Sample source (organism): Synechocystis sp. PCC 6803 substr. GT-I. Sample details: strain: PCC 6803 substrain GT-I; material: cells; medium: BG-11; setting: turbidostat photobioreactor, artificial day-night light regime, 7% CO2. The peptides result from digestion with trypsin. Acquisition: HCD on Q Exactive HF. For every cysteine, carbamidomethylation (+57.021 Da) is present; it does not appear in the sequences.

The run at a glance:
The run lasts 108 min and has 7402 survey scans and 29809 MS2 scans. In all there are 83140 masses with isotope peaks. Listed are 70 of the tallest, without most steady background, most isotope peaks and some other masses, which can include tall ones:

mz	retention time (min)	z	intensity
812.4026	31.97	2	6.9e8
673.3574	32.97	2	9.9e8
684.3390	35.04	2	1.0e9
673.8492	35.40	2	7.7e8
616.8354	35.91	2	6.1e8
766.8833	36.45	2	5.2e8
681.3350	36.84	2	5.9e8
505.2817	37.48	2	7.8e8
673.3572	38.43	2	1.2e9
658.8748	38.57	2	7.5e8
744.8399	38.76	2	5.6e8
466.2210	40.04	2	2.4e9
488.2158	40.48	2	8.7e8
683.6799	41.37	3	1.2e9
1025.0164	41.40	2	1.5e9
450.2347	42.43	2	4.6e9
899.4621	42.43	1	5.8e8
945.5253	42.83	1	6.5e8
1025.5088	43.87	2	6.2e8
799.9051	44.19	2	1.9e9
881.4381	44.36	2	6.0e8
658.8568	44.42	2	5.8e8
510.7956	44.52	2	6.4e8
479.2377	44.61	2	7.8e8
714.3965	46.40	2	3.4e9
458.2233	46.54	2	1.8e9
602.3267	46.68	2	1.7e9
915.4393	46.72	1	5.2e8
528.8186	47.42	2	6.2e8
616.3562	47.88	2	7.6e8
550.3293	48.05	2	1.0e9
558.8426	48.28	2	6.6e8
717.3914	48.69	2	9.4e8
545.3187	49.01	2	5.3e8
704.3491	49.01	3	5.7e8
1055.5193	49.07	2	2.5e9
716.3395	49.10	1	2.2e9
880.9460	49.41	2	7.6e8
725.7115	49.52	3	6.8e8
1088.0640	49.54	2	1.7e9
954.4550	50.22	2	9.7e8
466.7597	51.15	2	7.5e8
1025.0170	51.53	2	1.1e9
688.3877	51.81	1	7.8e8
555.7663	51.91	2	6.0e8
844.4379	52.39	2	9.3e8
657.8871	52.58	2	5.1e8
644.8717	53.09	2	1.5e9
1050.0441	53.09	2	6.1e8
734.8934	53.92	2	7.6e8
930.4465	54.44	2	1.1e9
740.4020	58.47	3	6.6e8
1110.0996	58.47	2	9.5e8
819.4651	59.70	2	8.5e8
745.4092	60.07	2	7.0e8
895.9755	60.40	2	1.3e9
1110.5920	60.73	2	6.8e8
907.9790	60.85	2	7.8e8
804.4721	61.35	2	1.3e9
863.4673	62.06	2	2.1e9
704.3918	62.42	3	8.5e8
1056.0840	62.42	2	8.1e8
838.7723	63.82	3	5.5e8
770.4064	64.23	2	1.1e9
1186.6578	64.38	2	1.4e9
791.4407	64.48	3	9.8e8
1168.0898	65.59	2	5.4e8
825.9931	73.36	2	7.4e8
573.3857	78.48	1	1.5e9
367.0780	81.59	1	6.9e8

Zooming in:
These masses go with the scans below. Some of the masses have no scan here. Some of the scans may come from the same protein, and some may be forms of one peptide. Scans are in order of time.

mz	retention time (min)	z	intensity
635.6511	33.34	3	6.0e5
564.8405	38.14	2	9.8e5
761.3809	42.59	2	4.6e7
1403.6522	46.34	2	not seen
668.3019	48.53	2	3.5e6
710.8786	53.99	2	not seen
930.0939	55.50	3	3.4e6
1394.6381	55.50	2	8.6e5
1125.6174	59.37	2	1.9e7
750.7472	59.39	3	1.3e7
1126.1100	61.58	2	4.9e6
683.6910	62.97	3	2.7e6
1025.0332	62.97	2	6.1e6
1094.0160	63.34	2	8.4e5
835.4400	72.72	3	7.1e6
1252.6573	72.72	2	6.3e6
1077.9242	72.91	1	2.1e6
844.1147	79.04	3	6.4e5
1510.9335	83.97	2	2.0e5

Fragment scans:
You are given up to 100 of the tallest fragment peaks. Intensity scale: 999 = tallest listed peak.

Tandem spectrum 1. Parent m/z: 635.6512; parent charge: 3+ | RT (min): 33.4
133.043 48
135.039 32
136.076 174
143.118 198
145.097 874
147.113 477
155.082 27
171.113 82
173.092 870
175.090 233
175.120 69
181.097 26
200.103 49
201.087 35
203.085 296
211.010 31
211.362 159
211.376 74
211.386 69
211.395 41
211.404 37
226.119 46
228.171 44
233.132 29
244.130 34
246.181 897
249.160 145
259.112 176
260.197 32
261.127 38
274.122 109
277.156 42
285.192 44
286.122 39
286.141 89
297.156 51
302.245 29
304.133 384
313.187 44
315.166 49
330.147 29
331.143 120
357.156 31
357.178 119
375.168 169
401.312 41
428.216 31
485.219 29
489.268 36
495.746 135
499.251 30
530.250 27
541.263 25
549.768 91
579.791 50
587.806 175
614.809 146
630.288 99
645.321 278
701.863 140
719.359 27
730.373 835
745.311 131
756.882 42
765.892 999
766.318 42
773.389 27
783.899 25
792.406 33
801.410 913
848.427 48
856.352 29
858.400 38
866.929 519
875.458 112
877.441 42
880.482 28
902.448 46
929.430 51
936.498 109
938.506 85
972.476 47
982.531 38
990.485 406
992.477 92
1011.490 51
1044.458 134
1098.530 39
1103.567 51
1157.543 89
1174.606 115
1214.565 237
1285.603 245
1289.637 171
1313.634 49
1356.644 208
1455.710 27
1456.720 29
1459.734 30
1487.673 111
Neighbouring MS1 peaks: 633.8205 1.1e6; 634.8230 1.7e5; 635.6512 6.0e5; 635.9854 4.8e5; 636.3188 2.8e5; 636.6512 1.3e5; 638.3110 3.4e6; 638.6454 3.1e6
Fragment ions: int GI-CO at 143.12 | a2 at 145.10 | y1 at 147.11 | b2-H2O at 155.08 | int GI at 171.11 | b2 at 173.09 | int AM-CO at 175.09 | int AAG at 200.10 | int AM at 203.09 | y2-H2O at 228.17 | y2 at 246.18 | int AMA at 274.12 | b3-H2O at 286.12 | int GID at 286.14 | b3 at 304.13 | int AAGI at 313.19 | int MAAG at 331.14 | b4-H2O at 357.16 | int AGID at 357.18 | b4 at 375.17 | b6-H2O at 485.22 | y5 at 489.27 | y9²⁺ at 495.75 | y11²⁺ at 587.81 | y12²⁺ at 645.32 | y13²⁺ at 701.86 | y7 at 719.36 | y14²⁺ at 730.37 | y15-H2O²⁺ at 756.88 | y15²⁺ at 765.89 | y16-H2O²⁺ at 792.41 | y16²⁺ at 801.41 | y17²⁺ at 866.93 | y8 at 875.46 | y18²⁺ at 902.45 | y9-H2O at 972.48 | y9 at 990.49 | y10 at 1103.57 | y11 at 1174.61 | y12 at 1289.64 | y14 at 1459.73
Peptide: TAMAAGIDAIN[Deamidated]RTEGADVK
How sure: high
Competing matches: nothing close

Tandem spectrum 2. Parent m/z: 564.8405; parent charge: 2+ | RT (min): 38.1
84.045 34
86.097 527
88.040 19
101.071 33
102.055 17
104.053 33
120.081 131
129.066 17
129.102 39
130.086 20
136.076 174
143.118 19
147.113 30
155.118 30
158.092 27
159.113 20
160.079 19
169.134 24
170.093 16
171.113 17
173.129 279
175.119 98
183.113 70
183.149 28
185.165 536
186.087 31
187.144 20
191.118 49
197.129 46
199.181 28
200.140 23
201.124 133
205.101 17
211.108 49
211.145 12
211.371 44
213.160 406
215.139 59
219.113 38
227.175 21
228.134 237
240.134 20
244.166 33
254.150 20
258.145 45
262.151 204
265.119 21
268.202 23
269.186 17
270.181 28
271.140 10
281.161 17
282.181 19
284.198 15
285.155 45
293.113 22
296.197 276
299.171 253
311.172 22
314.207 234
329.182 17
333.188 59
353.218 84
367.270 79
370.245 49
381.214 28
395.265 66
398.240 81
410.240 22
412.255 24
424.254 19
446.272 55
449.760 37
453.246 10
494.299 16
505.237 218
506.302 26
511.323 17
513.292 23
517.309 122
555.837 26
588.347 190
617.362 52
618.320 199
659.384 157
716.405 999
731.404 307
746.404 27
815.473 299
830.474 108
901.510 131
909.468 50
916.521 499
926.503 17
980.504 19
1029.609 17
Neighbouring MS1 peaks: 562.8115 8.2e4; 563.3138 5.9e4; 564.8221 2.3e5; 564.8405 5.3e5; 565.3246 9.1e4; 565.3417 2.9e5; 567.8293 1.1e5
Fragment ions: L/I immonium at 86.10 | int GA-CO at 101.07 | int GA at 129.07 | y1-NH3 at 158.09 | int TV-CO at 173.13 | y1 at 175.12 | int TV-H2O at 183.11 | a2 at 185.17 | int LT-CO at 187.14 | int LT-H2O at 197.13 | int TV at 201.12 | b2 at 213.16 | int LT at 215.14 | int VGA at 228.13 | int TVG-H2O at 240.13 | int TVG at 258.15 | y2 at 262.15 | int GAAA at 271.14 | b3-H2O at 296.20 | int VGAA at 299.17 | b3 at 314.21 | int TVGA at 329.18 | y3 at 333.19 | b4-H2O at 395.27 | y4 at 446.27 | y10-H2O²⁺ at 449.76 | y11-H2O²⁺ at 506.30 | y5 at 517.31 | prec-H2O²⁺ at 555.84 | y6 at 588.35 | y7 at 659.38 | y8 at 716.41 | y9 at 815.47 | y10 at 916.52 | y11 at 1029.61
Peptide: VLTVGAAALASR
How sure: high
Competing matches: nothing close

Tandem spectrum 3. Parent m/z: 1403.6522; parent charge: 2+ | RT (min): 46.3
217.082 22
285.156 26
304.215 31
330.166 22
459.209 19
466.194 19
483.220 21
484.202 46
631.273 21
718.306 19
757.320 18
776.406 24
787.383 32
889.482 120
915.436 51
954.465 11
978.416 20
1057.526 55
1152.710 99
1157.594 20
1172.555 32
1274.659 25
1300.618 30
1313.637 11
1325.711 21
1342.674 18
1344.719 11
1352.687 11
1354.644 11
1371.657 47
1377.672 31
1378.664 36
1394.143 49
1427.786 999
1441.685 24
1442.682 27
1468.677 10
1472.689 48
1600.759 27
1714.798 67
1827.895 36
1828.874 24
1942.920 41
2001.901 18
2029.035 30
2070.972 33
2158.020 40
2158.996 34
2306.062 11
Fragment ions: b3 at 285.16 | b5-H2O at 483.22 | b5-NH3 at 484.20 | b6-NH3 at 631.27 | b7-NH3 at 718.31 | y7 at 787.38 | b10 at 978.42 | y9 at 1057.53 | y10 at 1172.56 | y11 at 1300.62 | y12-NH3 at 1354.64 | y12 at 1371.66 | prec-H2O²⁺ at 1394.14 | y13 at 1472.69 | y14 at 1600.76 | y15 at 1714.80 | y16 at 1827.90 | y17 at 1942.92 | b19-NH3 at 2001.90 | y19 at 2070.97 | y20 at 2158.02
Peptide: QGVTDFSGADINQTAQDNRPQSIDID at M+1
How sure: high
Competing matches: nothing close

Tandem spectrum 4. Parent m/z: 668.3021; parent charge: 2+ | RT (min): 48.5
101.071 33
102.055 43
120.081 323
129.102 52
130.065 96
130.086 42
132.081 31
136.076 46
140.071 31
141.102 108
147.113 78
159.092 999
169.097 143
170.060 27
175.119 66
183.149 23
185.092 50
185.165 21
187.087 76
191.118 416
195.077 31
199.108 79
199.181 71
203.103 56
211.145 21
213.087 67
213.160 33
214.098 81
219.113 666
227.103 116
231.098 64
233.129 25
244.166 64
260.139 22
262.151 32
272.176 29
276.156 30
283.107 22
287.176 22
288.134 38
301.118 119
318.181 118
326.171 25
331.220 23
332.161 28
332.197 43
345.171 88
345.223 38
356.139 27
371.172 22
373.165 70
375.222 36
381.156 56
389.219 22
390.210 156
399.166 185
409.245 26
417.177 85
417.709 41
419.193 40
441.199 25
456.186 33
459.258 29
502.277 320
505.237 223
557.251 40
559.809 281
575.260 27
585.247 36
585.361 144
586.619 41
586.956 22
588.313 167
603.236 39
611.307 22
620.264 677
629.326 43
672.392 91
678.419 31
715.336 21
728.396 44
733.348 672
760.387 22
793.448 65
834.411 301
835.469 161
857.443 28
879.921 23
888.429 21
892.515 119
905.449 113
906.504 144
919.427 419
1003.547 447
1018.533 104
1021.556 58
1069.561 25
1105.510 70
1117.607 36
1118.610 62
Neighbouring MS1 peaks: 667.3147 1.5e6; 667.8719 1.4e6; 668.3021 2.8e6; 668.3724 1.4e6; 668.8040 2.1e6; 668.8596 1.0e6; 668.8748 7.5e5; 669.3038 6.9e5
Fragment ions: Q immonium at 101.07 | a1 at 102.06 | W immonium at 159.09 | y1 at 175.12 | a2 at 203.10 | b2-H2O at 213.09 | b2 at 231.10 | y2 at 262.15 | y3 at 390.21 | b3-H2O at 399.17 | b3 at 417.18 | y4 at 505.24 | b4-H2O at 585.25 | y5-NH3 at 603.24 | y5 at 620.26 | y6-H2O at 715.34 | y6 at 733.35 | y7 at 919.43 | y8 at 1105.51
Peptide: ETWWLN[Deamidated]DQSR
How sure: high
Competing matches: nothing close

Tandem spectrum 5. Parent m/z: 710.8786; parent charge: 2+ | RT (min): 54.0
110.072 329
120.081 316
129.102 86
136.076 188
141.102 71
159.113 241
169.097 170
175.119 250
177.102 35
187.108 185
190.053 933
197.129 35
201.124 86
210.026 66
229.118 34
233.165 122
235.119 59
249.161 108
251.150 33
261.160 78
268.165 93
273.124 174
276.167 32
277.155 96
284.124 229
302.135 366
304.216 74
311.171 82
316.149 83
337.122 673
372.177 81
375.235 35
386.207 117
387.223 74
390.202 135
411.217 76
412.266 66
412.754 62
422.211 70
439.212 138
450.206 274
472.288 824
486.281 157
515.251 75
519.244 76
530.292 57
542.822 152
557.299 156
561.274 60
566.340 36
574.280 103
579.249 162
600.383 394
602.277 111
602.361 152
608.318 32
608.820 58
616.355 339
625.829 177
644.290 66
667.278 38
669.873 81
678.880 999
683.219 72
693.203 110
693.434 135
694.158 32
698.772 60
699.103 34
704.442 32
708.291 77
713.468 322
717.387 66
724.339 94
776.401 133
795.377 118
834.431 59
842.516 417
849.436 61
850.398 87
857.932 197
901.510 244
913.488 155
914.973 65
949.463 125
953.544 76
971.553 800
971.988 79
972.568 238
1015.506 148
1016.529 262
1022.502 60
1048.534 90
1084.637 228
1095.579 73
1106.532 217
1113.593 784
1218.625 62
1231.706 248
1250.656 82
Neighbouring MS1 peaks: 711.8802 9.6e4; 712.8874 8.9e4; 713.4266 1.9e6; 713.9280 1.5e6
Fragment ions: F immonium at 120.08 | y1 at 175.12 | b1 at 190.05 | int PV at 197.13 | int VT at 201.12 | int FL-CO at 233.17 | int FL at 261.16 | b2-CH4SO at 273.12 | y2 at 276.17 | b2 at 337.12 | int LEE at 372.18 | y3 at 375.24 | b3-CH4SO at 386.21 | int FLE at 390.20 | y7-H2O²⁺ at 412.75 | a3 at 422.21 | b3 at 450.21 | y4 at 472.29 | y8²⁺ at 486.28 | b8-NH3²⁺ at 515.25 | int FLEE at 519.24 | y9²⁺ at 542.82 | b4 at 579.25 | y5 at 600.38 | y10²⁺ at 616.36 | b5-CH4SO at 644.29 | prec-CH4SO²⁺ at 678.88 | b5 at 708.29 | y6 at 713.47 | y7 at 842.52 | b7 at 949.46 | y8-H2O at 953.54 | y8 at 971.55 | y9 at 1084.64 | y10 at 1231.71
Peptide: [Acetyl]-M[Oxidation]FLEELKPVTR
How sure: high
Competing matches: nothing close

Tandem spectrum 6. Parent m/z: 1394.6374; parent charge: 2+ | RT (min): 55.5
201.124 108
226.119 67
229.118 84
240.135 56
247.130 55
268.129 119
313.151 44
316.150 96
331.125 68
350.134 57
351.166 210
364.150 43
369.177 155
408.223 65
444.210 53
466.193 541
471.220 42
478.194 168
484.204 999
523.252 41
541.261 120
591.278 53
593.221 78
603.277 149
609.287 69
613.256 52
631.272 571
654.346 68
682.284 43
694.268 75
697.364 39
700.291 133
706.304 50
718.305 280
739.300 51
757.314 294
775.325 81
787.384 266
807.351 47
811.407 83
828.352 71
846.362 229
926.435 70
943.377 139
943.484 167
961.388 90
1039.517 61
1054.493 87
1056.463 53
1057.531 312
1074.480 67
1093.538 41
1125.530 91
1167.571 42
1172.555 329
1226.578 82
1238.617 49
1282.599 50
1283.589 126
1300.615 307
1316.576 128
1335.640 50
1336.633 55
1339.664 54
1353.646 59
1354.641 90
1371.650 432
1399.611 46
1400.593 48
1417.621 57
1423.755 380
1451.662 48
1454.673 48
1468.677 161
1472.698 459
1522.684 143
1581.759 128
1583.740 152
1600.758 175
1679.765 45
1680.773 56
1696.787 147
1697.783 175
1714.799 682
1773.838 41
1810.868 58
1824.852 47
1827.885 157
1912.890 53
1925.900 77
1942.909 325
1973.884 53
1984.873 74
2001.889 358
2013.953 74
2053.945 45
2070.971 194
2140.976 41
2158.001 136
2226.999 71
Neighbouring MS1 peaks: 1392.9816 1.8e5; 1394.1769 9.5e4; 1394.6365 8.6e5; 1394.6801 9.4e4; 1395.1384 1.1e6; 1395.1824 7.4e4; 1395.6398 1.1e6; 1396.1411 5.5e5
Fragment ions: int VT at 201.12 | int PQ at 226.12 | y2-H2O at 229.12 | a3 at 240.14 | y2 at 247.13 | b3 at 268.13 | int PQS at 313.15 | int VTD at 316.15 | int SGAD at 331.13 | int DFS at 350.13 | b4-H2O at 351.17 | int TDF at 364.15 | b4 at 369.18 | int QSID at 444.21 | b5-H2O at 466.19 | int DINQ at 471.22 | b5 at 484.20 | int PQSID at 541.26 | a6 at 603.28 | b6-H2O at 613.26 | b6 at 631.27 | int PQSIDI at 654.35 | b7-H2O at 700.29 | b7 at 718.31 | b8-H2O at 757.31 | b8 at 775.33 | y7 at 787.38 | b9-H2O at 828.35 | b9 at 846.36 | b10-H2O at 943.38 | y8 at 943.48 | b10 at 961.39 | y9-H2O at 1039.52 | b11-H2O at 1056.46 | y9 at 1057.53 | b11 at 1074.48 | y10 at 1172.56 | y11-H2O at 1282.60 | y11-NH3 at 1283.59 | y11 at 1300.62 | b13 at 1316.58 | y12-H2O at 1353.65 | y12-H2O+i at 1354.64 | y12 at 1371.65 | b14-H2O at 1399.61 | b14-NH3 at 1400.59 | b14 at 1417.62 | y13 at 1472.70 | y14-NH3 at 1583.74 | y14 at 1600.76 | y15-H2O at 1696.79 | y15-NH3 at 1697.78 | y15 at 1714.80 | y16-NH3 at 1810.87 | y16 at 1827.89 | y17-NH3 at 1925.90 | y17 at 1942.91 | a19 at 1973.88 | b19-NH3 at 1984.87 | b19 at 2001.89 | y18 at 2013.95 | y19-NH3 at 2053.95 | y19 at 2070.97 | y20-NH3 at 2140.98 | y20 at 2158.00 | b21 at 2227.00
Peptide: [Gln->pyro-Glu]-QGVTDFSGADINQTAQDNRPQSIDID
How sure: high
Competing matches: nothing close

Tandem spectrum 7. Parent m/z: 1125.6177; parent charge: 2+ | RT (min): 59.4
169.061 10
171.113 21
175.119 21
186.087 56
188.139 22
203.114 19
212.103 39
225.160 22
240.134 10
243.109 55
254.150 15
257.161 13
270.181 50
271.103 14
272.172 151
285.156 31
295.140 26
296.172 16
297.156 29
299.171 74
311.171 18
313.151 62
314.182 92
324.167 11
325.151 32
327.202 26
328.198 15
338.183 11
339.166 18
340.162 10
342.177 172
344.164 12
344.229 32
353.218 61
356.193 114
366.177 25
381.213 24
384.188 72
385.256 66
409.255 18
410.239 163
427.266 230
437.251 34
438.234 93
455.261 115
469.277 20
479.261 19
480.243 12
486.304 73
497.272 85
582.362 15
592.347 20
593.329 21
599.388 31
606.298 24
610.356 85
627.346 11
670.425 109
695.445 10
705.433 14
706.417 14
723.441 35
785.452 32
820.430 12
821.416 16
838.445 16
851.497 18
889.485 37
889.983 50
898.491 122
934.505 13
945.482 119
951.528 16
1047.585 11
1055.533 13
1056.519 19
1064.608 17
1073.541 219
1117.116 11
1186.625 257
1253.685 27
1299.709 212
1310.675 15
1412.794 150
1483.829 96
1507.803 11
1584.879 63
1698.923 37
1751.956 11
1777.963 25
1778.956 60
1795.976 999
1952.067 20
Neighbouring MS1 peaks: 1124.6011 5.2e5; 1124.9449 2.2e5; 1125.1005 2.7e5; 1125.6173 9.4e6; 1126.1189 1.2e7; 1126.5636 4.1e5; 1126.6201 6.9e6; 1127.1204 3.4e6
Fragment ions: b2 at 171.11 | y1 at 175.12 | int GQ at 186.09 | int PN at 212.10 | int GQG at 243.11 | int GVP at 254.15 | y2 at 272.17 | int QGV at 285.16 | int PNT-H2O at 295.14 | b3 at 299.17 | int VPN at 311.17 | int PNT at 313.15 | a4 at 328.20 | b4-H2O at 338.18 | b4-NH3 at 339.17 | int GQGV at 342.18 | b4 at 356.19 | int PNTA at 384.19 | y3 at 385.26 | a5 at 427.27 | b5-H2O at 437.25 | b5-NH3 at 438.23 | b5 at 455.26 | y4-NH3 at 469.28 | y4 at 486.30 | int PNTAL at 497.27 | y5-NH3 at 582.36 | y5 at 599.39 | int PNTALL at 610.36 | y6 at 670.43 | y7 at 785.45 | b9-H2O at 820.43 | b9-NH3 at 821.42 | b9 at 838.45 | y16-H2O²⁺ at 889.49 | y16-NH3²⁺ at 889.98 | y16²⁺ at 898.49 | b10-NH3 at 934.51 | y8 at 945.48 | b10 at 951.53 | b11-NH3 at 1047.59 | y9-H2O at 1055.53 | y9-NH3 at 1056.52 | b11 at 1064.61 | y9 at 1073.54 | y10 at 1186.63 | y11 at 1299.71 | y12 at 1412.79 | y13 at 1483.83 | y14 at 1584.88 | y15 at 1698.92 | y16-H2O at 1777.96 | y16-NH3 at 1778.96 | y16 at 1795.98 | y18 at 1952.07
Peptide: IGQGVPNTALLLQCDALTLPR
How sure: high
Competing matches: nothing close

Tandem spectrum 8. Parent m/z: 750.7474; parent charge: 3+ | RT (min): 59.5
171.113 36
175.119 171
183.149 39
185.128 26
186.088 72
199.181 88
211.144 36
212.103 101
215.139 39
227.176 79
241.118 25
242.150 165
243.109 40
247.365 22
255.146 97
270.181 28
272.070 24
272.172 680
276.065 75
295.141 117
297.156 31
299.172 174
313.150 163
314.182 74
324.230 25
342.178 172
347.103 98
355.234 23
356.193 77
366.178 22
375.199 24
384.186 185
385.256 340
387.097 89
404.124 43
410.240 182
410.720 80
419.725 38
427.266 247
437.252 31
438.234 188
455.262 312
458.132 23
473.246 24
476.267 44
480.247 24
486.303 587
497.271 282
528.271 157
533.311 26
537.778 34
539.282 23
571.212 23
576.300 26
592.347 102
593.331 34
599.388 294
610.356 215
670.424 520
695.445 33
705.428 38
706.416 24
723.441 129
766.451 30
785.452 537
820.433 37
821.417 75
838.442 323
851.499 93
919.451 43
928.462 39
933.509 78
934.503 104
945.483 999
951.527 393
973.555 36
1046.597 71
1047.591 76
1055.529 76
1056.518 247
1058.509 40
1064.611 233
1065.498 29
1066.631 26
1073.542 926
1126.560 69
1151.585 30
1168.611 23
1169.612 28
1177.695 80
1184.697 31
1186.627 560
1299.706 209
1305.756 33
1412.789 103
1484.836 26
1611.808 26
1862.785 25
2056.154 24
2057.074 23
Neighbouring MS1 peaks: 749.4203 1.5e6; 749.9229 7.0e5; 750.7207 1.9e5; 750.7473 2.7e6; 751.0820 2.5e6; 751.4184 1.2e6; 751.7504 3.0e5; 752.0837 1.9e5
Same neutral mass as scan 7, in a different charge state and at about the same time. Shared peaks include that scan's y5, y6, y7, y8, y9, y10, y11 and y12.
Fragment ions: b2 at 171.11 | y1 at 175.12 | int LP-CO at 183.15 | int AL at 185.13 | int GQ at 186.09 | int LL-CO at 199.18 | int LP at 211.14 | int PN at 212.10 | int LT at 215.14 | int LL at 227.18 | int LQ at 242.15 | int GQG at 243.11 | y2-NH3 at 255.15 | y2 at 272.17 | int CD at 276.07 | int PNT-H2O at 295.14 | b3 at 299.17 | int PNT at 313.15 | int GQGV at 342.18 | int CDA at 347.10 | int LLQ at 355.23 | b4 at 356.19 | int PNTA at 384.19 | y3 at 385.26 | int QCD at 404.12 | a5 at 427.27 | b5-H2O at 437.25 | b5-NH3 at 438.23 | b5 at 455.26 | y8²⁺ at 473.25 | y4 at 486.30 | int PNTAL at 497.27 | y9-H2O²⁺ at 528.27 | y5 at 599.39 | int PNTALL at 610.36 | y6 at 670.42 | y7 at 785.45 | b9-H2O at 820.43 | b9-NH3 at 821.42 | b9 at 838.44 | y8-NH3 at 928.46 | b10-H2O at 933.51 | b10-NH3 at 934.50 | y8 at 945.48 | b10 at 951.53 | b11-H2O at 1046.60 | b11-NH3 at 1047.59 | y9-H2O at 1055.53 | y9-NH3 at 1056.52 | b11 at 1064.61 | y9 at 1073.54 | y10-H2O at 1168.61 | y10-H2O+i at 1169.61 | b12 at 1177.70 | y10 at 1186.63 | y11 at 1299.71 | b13 at 1305.76 | y12 at 1412.79
Peptide: IGQGVPNTALLLQCDALTLPR
How sure: high
Competing matches: nothing close

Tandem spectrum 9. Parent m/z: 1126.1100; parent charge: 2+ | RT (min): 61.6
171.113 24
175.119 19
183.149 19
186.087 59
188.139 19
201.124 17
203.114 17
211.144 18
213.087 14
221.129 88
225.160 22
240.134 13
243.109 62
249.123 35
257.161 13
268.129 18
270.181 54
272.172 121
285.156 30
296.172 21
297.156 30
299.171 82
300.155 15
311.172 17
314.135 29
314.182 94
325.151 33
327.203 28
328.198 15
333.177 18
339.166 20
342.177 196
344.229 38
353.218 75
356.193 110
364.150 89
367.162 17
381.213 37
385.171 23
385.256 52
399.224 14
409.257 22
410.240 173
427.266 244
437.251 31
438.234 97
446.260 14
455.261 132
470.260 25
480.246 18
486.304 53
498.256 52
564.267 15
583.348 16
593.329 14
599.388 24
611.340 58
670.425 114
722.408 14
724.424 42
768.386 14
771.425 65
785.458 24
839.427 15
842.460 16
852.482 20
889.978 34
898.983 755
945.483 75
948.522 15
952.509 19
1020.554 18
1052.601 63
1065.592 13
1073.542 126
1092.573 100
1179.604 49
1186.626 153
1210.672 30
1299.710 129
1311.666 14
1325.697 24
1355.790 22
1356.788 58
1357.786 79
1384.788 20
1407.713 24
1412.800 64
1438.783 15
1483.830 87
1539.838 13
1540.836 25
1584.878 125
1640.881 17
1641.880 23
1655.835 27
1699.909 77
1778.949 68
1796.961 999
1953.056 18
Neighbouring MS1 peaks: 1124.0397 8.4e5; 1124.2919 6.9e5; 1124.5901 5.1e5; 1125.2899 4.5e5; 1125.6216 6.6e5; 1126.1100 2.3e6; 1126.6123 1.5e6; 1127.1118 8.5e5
Compared with scan 7, this peptide measures about 0.98 Da heavier. Shared peaks include that scan's y7, y8, y9, y10, y11, y12, y13 and y14. Moved by the same mass: scan 7's b9 to 839.43, b10 to 952.51, b11 to 1065.59, y15 to 1699.91, y16 to 1796.96.
Fragment ions: b2 at 171.11 | y1 at 175.12 | int LP-CO at 183.15 | int GQ at 186.09 | int LP at 211.14 | int PN[Deamidated] at 213.09 | int GQG at 243.11 | y2 at 272.17 | int QGV at 285.16 | b3 at 299.17 | int DAL at 300.16 | int PN[Deamidated]T at 314.14 | a4 at 328.20 | b4-NH3 at 339.17 | int GQGV at 342.18 | b4 at 356.19 | int PN[Deamidated]TA at 385.17 | y3 at 385.26 | a5 at 427.27 | b5-H2O at 437.25 | b5-NH3 at 438.23 | b5 at 455.26 | y4 at 486.30 | int PN[Deamidated]TAL at 498.26 | y5 at 599.39 | int PN[Deamidated]TALL at 611.34 | y6 at 670.43 | b8 at 768.39 | y7 at 785.46 | b9 at 839.43 | y16-H2O²⁺ at 889.98 | y16²⁺ at 898.98 | y8 at 945.48 | y17²⁺ at 948.52 | b10 at 952.51 | b11 at 1065.59 | y9 at 1073.54 | y10 at 1186.63 | y11 at 1299.71 | y12 at 1412.80 | y13 at 1483.83 | y14 at 1584.88 | y15 at 1699.91 | y16-H2O at 1778.95 | y16 at 1796.96 | y18 at 1953.06
Peptide: IGQGVPN[Deamidated]TALLLQCDALTLPR
How sure: high
Competing matches: nothing close

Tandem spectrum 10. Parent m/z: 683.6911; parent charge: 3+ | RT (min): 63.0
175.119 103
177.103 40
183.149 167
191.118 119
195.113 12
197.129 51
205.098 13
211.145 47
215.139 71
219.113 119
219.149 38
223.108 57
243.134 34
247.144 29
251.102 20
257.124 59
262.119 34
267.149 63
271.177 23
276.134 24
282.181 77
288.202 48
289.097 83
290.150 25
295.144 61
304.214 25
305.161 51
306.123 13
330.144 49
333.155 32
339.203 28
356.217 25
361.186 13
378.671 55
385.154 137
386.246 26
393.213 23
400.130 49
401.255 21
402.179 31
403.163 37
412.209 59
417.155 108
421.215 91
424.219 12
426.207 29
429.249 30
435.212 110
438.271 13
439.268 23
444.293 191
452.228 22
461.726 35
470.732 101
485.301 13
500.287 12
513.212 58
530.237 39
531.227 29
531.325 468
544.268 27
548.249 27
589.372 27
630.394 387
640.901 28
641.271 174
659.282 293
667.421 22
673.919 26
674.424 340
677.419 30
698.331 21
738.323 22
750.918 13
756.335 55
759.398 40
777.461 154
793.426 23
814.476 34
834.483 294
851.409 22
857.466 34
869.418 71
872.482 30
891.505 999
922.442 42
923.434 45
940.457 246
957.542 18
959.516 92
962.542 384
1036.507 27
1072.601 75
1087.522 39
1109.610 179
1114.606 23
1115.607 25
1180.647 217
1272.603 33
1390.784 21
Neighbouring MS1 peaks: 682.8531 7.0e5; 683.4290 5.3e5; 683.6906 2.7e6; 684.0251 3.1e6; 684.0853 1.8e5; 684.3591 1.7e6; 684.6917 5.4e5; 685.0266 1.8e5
Fragment ions: y1 at 175.12 | int GF-CO at 177.10 | int PI-CO at 183.15 | int AF-CO at 191.12 | int GF at 205.10 | int PI at 211.15 | a2 at 215.14 | int AF at 219.11 | int FV-CO at 219.15 | b2 at 243.13 | int FV at 247.14 | int QQ at 257.12 | int GGF at 262.12 | y2-NH3 at 271.18 | int FAG at 276.13 | int PIA at 282.18 | y2 at 288.20 | int CQ at 289.10 | int AFA at 290.15 | int FAGG at 333.16 | int QPI at 339.20 | int GGFV at 361.19 | b3-H2O at 385.15 | int LCQ at 402.18 | b3 at 403.16 | int CQQ at 417.16 | int PIAF at 429.25 | y4 at 444.29 | int PIAFA at 500.29 | b4-H2O at 513.21 | int LCQQ at 530.24 | b4 at 531.23 | y5 at 531.33 | y6 at 630.39 | b5-H2O at 641.27 | b5 at 659.28 | b6-H2O at 738.32 | y15-H2O²⁺ at 750.92 | b6 at 756.34 | y7 at 777.46 | y8 at 834.48 | b7-H2O at 851.41 | b7 at 869.42 | y9 at 891.51 | b8-H2O at 922.44 | b8-NH3 at 923.43 | b8 at 940.46 | y10 at 962.54 | b9 at 1087.52 | y11 at 1109.61 | y12 at 1180.65 | b12 at 1272.60 | y14 at 1390.78
Peptide: ELCQQPIAFAGGFVSGVLR
How sure: high
Competing matches: nothing close
Likely co-fragmented peptide: FFLSLEDNLLR/2 at m/z 683.87, with b2 at 295.14 | y6 at 759.40 | y7 at 872.48 | y8 at 959.52 | y9 at 1072.60

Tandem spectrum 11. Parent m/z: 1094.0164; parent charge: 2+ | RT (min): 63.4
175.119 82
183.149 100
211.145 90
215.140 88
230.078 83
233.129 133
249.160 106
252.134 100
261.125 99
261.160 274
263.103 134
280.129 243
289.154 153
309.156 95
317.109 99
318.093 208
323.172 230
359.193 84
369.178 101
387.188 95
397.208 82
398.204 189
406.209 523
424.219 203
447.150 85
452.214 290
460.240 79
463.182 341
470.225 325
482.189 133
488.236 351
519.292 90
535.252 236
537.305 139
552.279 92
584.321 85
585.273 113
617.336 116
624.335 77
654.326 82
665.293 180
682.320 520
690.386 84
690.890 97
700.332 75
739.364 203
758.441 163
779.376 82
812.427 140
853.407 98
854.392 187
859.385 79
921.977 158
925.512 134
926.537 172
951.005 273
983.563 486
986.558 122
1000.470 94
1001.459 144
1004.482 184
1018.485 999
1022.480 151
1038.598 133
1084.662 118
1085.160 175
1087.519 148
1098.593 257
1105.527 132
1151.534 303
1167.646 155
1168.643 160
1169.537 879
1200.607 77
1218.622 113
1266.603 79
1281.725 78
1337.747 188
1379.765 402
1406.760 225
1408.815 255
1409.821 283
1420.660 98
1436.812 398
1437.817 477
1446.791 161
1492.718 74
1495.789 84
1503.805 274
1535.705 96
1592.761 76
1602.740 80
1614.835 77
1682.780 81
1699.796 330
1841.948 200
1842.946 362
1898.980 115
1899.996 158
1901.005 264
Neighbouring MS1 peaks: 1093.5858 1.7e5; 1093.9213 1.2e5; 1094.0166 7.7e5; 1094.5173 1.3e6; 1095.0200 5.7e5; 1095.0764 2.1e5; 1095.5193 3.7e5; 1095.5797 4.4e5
Fragment ions: y2-NH3 at 263.10 | y2 at 280.13 | int PPN at 309.16 | int SDN at 317.11 | int PPQ at 323.17 | a4 at 359.19 | b4-H2O at 369.18 | b4 at 387.19 | int PPPN at 406.21 | int PPQT at 424.22 | a5 at 460.24 | b5-H2O at 470.23 | y4 at 482.19 | b5 at 488.24 | int PPPNE at 535.25 | int PPQTI at 537.31 | int PPQTIS at 624.34 | int PPPNEF at 682.32 | y9-H2O at 1000.47 | y9-NH3 at 1001.46 | y9 at 1018.49 | b10 at 1022.48 | b11-H2O at 1151.53 | b12 at 1266.60 | b15 at 1592.76 | y14 at 1602.74 | y15-NH3 at 1682.78 | y15 at 1699.80
Peptide: TN[Deamidated]GLTPPPNEFPPQTISDNF
How sure: fairly high
Competing matches: nothing close

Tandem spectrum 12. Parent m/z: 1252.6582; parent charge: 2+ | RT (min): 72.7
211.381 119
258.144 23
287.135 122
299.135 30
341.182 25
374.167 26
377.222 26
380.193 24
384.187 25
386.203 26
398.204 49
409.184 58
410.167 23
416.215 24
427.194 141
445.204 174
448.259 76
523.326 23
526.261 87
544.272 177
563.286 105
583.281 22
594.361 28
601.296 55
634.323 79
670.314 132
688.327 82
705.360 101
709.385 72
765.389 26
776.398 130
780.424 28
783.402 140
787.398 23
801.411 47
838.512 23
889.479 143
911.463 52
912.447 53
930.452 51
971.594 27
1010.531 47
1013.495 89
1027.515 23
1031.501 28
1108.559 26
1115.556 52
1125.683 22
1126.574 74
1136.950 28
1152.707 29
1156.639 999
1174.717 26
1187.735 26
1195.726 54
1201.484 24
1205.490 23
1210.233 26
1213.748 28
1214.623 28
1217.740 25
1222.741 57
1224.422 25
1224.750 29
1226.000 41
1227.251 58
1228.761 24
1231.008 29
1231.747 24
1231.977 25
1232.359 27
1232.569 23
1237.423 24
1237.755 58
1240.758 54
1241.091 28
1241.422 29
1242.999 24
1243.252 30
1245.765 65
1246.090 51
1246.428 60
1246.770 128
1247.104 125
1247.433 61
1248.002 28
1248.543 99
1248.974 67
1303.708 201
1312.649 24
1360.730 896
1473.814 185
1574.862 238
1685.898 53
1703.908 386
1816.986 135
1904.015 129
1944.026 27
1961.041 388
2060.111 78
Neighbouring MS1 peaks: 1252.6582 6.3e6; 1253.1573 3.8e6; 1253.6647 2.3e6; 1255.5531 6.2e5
Fragment ions: int SAV at 258.14 | b3 at 287.14 | b4 at 374.17 | y3 at 377.22 | int QSAV at 386.20 | b5-H2O at 427.19 | b5 at 445.20 | y4 at 448.26 | int PGILAA at 523.33 | b6-H2O at 526.26 | b6 at 544.27 | y5 at 563.29 | b7-H2O at 583.28 | b7 at 601.30 | y6 at 634.32 | b8-H2O at 670.31 | b8 at 688.33 | y7 at 705.36 | y8 at 776.40 | b9-H2O at 783.40 | b9 at 801.41 | y9 at 889.48 | b10-H2O at 912.45 | b10 at 930.45 | b11-H2O at 1013.50 | b11 at 1031.50 | b12-H2O at 1126.57 | y12 at 1156.64 | y13 at 1303.71 | y14 at 1360.73 | y15 at 1473.81 | y16 at 1574.86 | y17-H2O at 1685.90 | y17 at 1703.91 | y18 at 1816.99 | y19 at 1904.02 | y20-NH3 at 1944.03 | y20 at 1961.04 | y21 at 2060.11
Peptide: SAQSAVGSIETIGFPGILAAADAMVK
How sure: high
Competing matches: nothing close

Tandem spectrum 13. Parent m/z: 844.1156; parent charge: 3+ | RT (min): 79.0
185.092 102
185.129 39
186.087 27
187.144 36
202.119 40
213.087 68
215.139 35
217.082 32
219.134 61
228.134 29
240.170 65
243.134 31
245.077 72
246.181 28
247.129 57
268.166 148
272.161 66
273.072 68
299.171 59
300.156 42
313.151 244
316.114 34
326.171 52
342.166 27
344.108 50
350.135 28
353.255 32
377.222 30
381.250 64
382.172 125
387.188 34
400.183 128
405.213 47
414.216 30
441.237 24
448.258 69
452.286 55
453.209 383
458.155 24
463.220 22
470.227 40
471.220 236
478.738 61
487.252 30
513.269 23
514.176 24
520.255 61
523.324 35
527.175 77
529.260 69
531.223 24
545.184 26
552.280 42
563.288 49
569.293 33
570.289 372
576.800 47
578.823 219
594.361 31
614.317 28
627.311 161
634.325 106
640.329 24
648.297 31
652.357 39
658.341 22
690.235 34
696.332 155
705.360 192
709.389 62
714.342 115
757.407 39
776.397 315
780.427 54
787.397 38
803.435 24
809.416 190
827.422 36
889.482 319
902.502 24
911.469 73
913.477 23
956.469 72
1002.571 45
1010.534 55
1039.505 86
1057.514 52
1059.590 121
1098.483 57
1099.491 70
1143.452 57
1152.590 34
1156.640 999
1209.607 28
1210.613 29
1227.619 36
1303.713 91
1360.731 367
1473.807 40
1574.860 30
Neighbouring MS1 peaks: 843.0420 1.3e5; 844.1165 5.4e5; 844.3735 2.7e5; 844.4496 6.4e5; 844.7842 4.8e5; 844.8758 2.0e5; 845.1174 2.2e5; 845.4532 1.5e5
Relative to scan 12, the neutral mass is about 26.02 Da heavier. Shared peaks include scan 12's y7, y8, y9, y12, y13, y14, y15 and y16. Moved by the same mass: scan 12's b3 to 313.15, b4 to 400.18, b5 to 471.22, b6 to 570.29, b7 to 627.31.
Fragment ions: b2 at 185.09 | int LA at 185.13 | int TI-CO at 187.14 | int TI at 215.14 | int AVG at 228.13 | int IE at 243.13 | y2 at 246.18 | int PGI at 268.17 | int TIG at 272.16 | b3 at 313.15 | y3 at 377.22 | int PGIL at 381.25 | b4-H2O at 382.17 | int GSIE at 387.19 | b4 at 400.18 | y4 at 448.26 | int PGILA at 452.29 | b5-H2O at 453.21 | b5 at 471.22 | int PGILAA at 523.32 | b6-H2O at 552.28 | y5 at 563.29 | b6 at 570.29 | y12²⁺ at 578.82 | b7 at 627.31 | y6 at 634.33 | y13²⁺ at 652.36 | b8-H2O at 696.33 | y7 at 705.36 | b8 at 714.34 | y8 at 776.40 | b9-H2O at 809.42 | b9 at 827.42 | y9 at 889.48 | b10 at 956.47 | y10 at 1002.57 | b11-H2O at 1039.51 | b11 at 1057.51 | y11 at 1059.59 | b12-H2O at 1152.59 | y12 at 1156.64 | b13-H2O at 1209.61 | b13-H2O+i at 1210.61 | b13 at 1227.62 | y13 at 1303.71 | y14 at 1360.73 | y15 at 1473.81 | y16 at 1574.86
Peptide: [Delta:H(2)C(2)]-SAQSAVGSIETIGFPGILAAADAMVK
How sure: fairly high
Competing matches: nothing close

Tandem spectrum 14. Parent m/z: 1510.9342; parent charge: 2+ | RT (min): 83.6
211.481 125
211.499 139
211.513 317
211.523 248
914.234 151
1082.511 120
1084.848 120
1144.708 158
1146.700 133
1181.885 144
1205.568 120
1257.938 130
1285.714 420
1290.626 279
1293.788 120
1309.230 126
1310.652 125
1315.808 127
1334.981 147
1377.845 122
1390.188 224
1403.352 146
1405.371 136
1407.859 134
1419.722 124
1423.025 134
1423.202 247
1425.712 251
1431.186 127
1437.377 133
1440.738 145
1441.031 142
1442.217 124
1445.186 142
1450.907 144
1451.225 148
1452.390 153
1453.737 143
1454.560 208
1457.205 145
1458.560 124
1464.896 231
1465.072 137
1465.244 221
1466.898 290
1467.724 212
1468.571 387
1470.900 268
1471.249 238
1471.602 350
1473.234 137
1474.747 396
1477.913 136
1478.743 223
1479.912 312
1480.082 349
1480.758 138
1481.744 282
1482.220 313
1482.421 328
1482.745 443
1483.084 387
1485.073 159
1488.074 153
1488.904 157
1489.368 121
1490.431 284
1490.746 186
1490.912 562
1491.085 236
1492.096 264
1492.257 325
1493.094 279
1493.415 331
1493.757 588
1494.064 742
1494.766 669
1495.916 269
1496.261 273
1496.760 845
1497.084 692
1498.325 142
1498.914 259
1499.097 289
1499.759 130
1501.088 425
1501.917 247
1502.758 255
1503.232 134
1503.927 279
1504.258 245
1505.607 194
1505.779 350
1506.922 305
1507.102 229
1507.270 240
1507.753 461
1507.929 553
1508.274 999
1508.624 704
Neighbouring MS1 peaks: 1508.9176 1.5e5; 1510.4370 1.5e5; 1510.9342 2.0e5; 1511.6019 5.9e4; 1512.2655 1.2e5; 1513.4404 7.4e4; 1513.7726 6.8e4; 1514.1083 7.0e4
Fragment ions: none made
Peptide: no reliable match

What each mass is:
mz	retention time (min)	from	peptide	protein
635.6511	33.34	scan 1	TAMAAGIDAIN[Deamidated]RTEGADVK	ccmK4
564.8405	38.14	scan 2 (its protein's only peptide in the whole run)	VLTVGAAALASR	Precorrin isomerase (P74152) (rests on one peptide)
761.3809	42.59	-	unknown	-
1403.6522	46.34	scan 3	QGVTDFSGADINQTAQDNRPQSIDID at M+1	ssl0294
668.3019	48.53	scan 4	ETWWLN[Deamidated]DQSR	Slr1506 protein (P73946)
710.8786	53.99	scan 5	[Acetyl]-M[Oxidation]FLEELKPVTR	ssl0294
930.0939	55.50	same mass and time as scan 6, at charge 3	[Gln->pyro-Glu]-QGVTDFSGADINQTAQDNRPQSIDID	ssl0294
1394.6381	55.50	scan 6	[Gln->pyro-Glu]-QGVTDFSGADINQTAQDNRPQSIDID	ssl0294
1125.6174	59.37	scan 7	IGQGVPNTALLLQCDALTLPR	Slr1506 protein (P73946)
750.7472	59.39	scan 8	IGQGVPNTALLLQCDALTLPR	Slr1506 protein (P73946)
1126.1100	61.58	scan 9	IGQGVPN[Deamidated]TALLLQCDALTLPR	Slr1506 protein (P73946)
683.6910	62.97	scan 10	ELCQQPIAFAGGFVSGVLR	ssl0294
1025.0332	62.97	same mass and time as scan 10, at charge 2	ELCQQPIAFAGGFVSGVLR	ssl0294
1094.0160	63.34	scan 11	TN[Deamidated]GLTPPPNEFPPQTISDNF	Slr1506 protein (P73946)
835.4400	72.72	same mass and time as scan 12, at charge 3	SAQSAVGSIETIGFPGILAAADAMVK	ccmK4
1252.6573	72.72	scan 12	SAQSAVGSIETIGFPGILAAADAMVK	ccmK4
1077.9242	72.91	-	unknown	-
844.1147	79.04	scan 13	[Delta:H(2)C(2)]-SAQSAVGSIETIGFPGILAAADAMVK	ccmK4
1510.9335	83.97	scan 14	unknown	-

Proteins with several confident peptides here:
- Scans 1, 12 and 13: 2 peptides of Carboxysome shell protein CcmK4 (ccmK4, P73407). These scans cover residues 2-27 and 57-75 of its 112 residues.
- Scans 3, 5, 6 and 10: 3 peptides of UPF0426 protein ssl0294 (ssl0294, P74786). These scans cover residues 1-30 and 45-70 of its 70 residues.
- Scans 4, 7, 8, 9 and 11: 3 peptides of Slr1506 protein (slr1506, P73946). These scans cover residues 263-272, 413-433 and 603-622 of its 622 residues.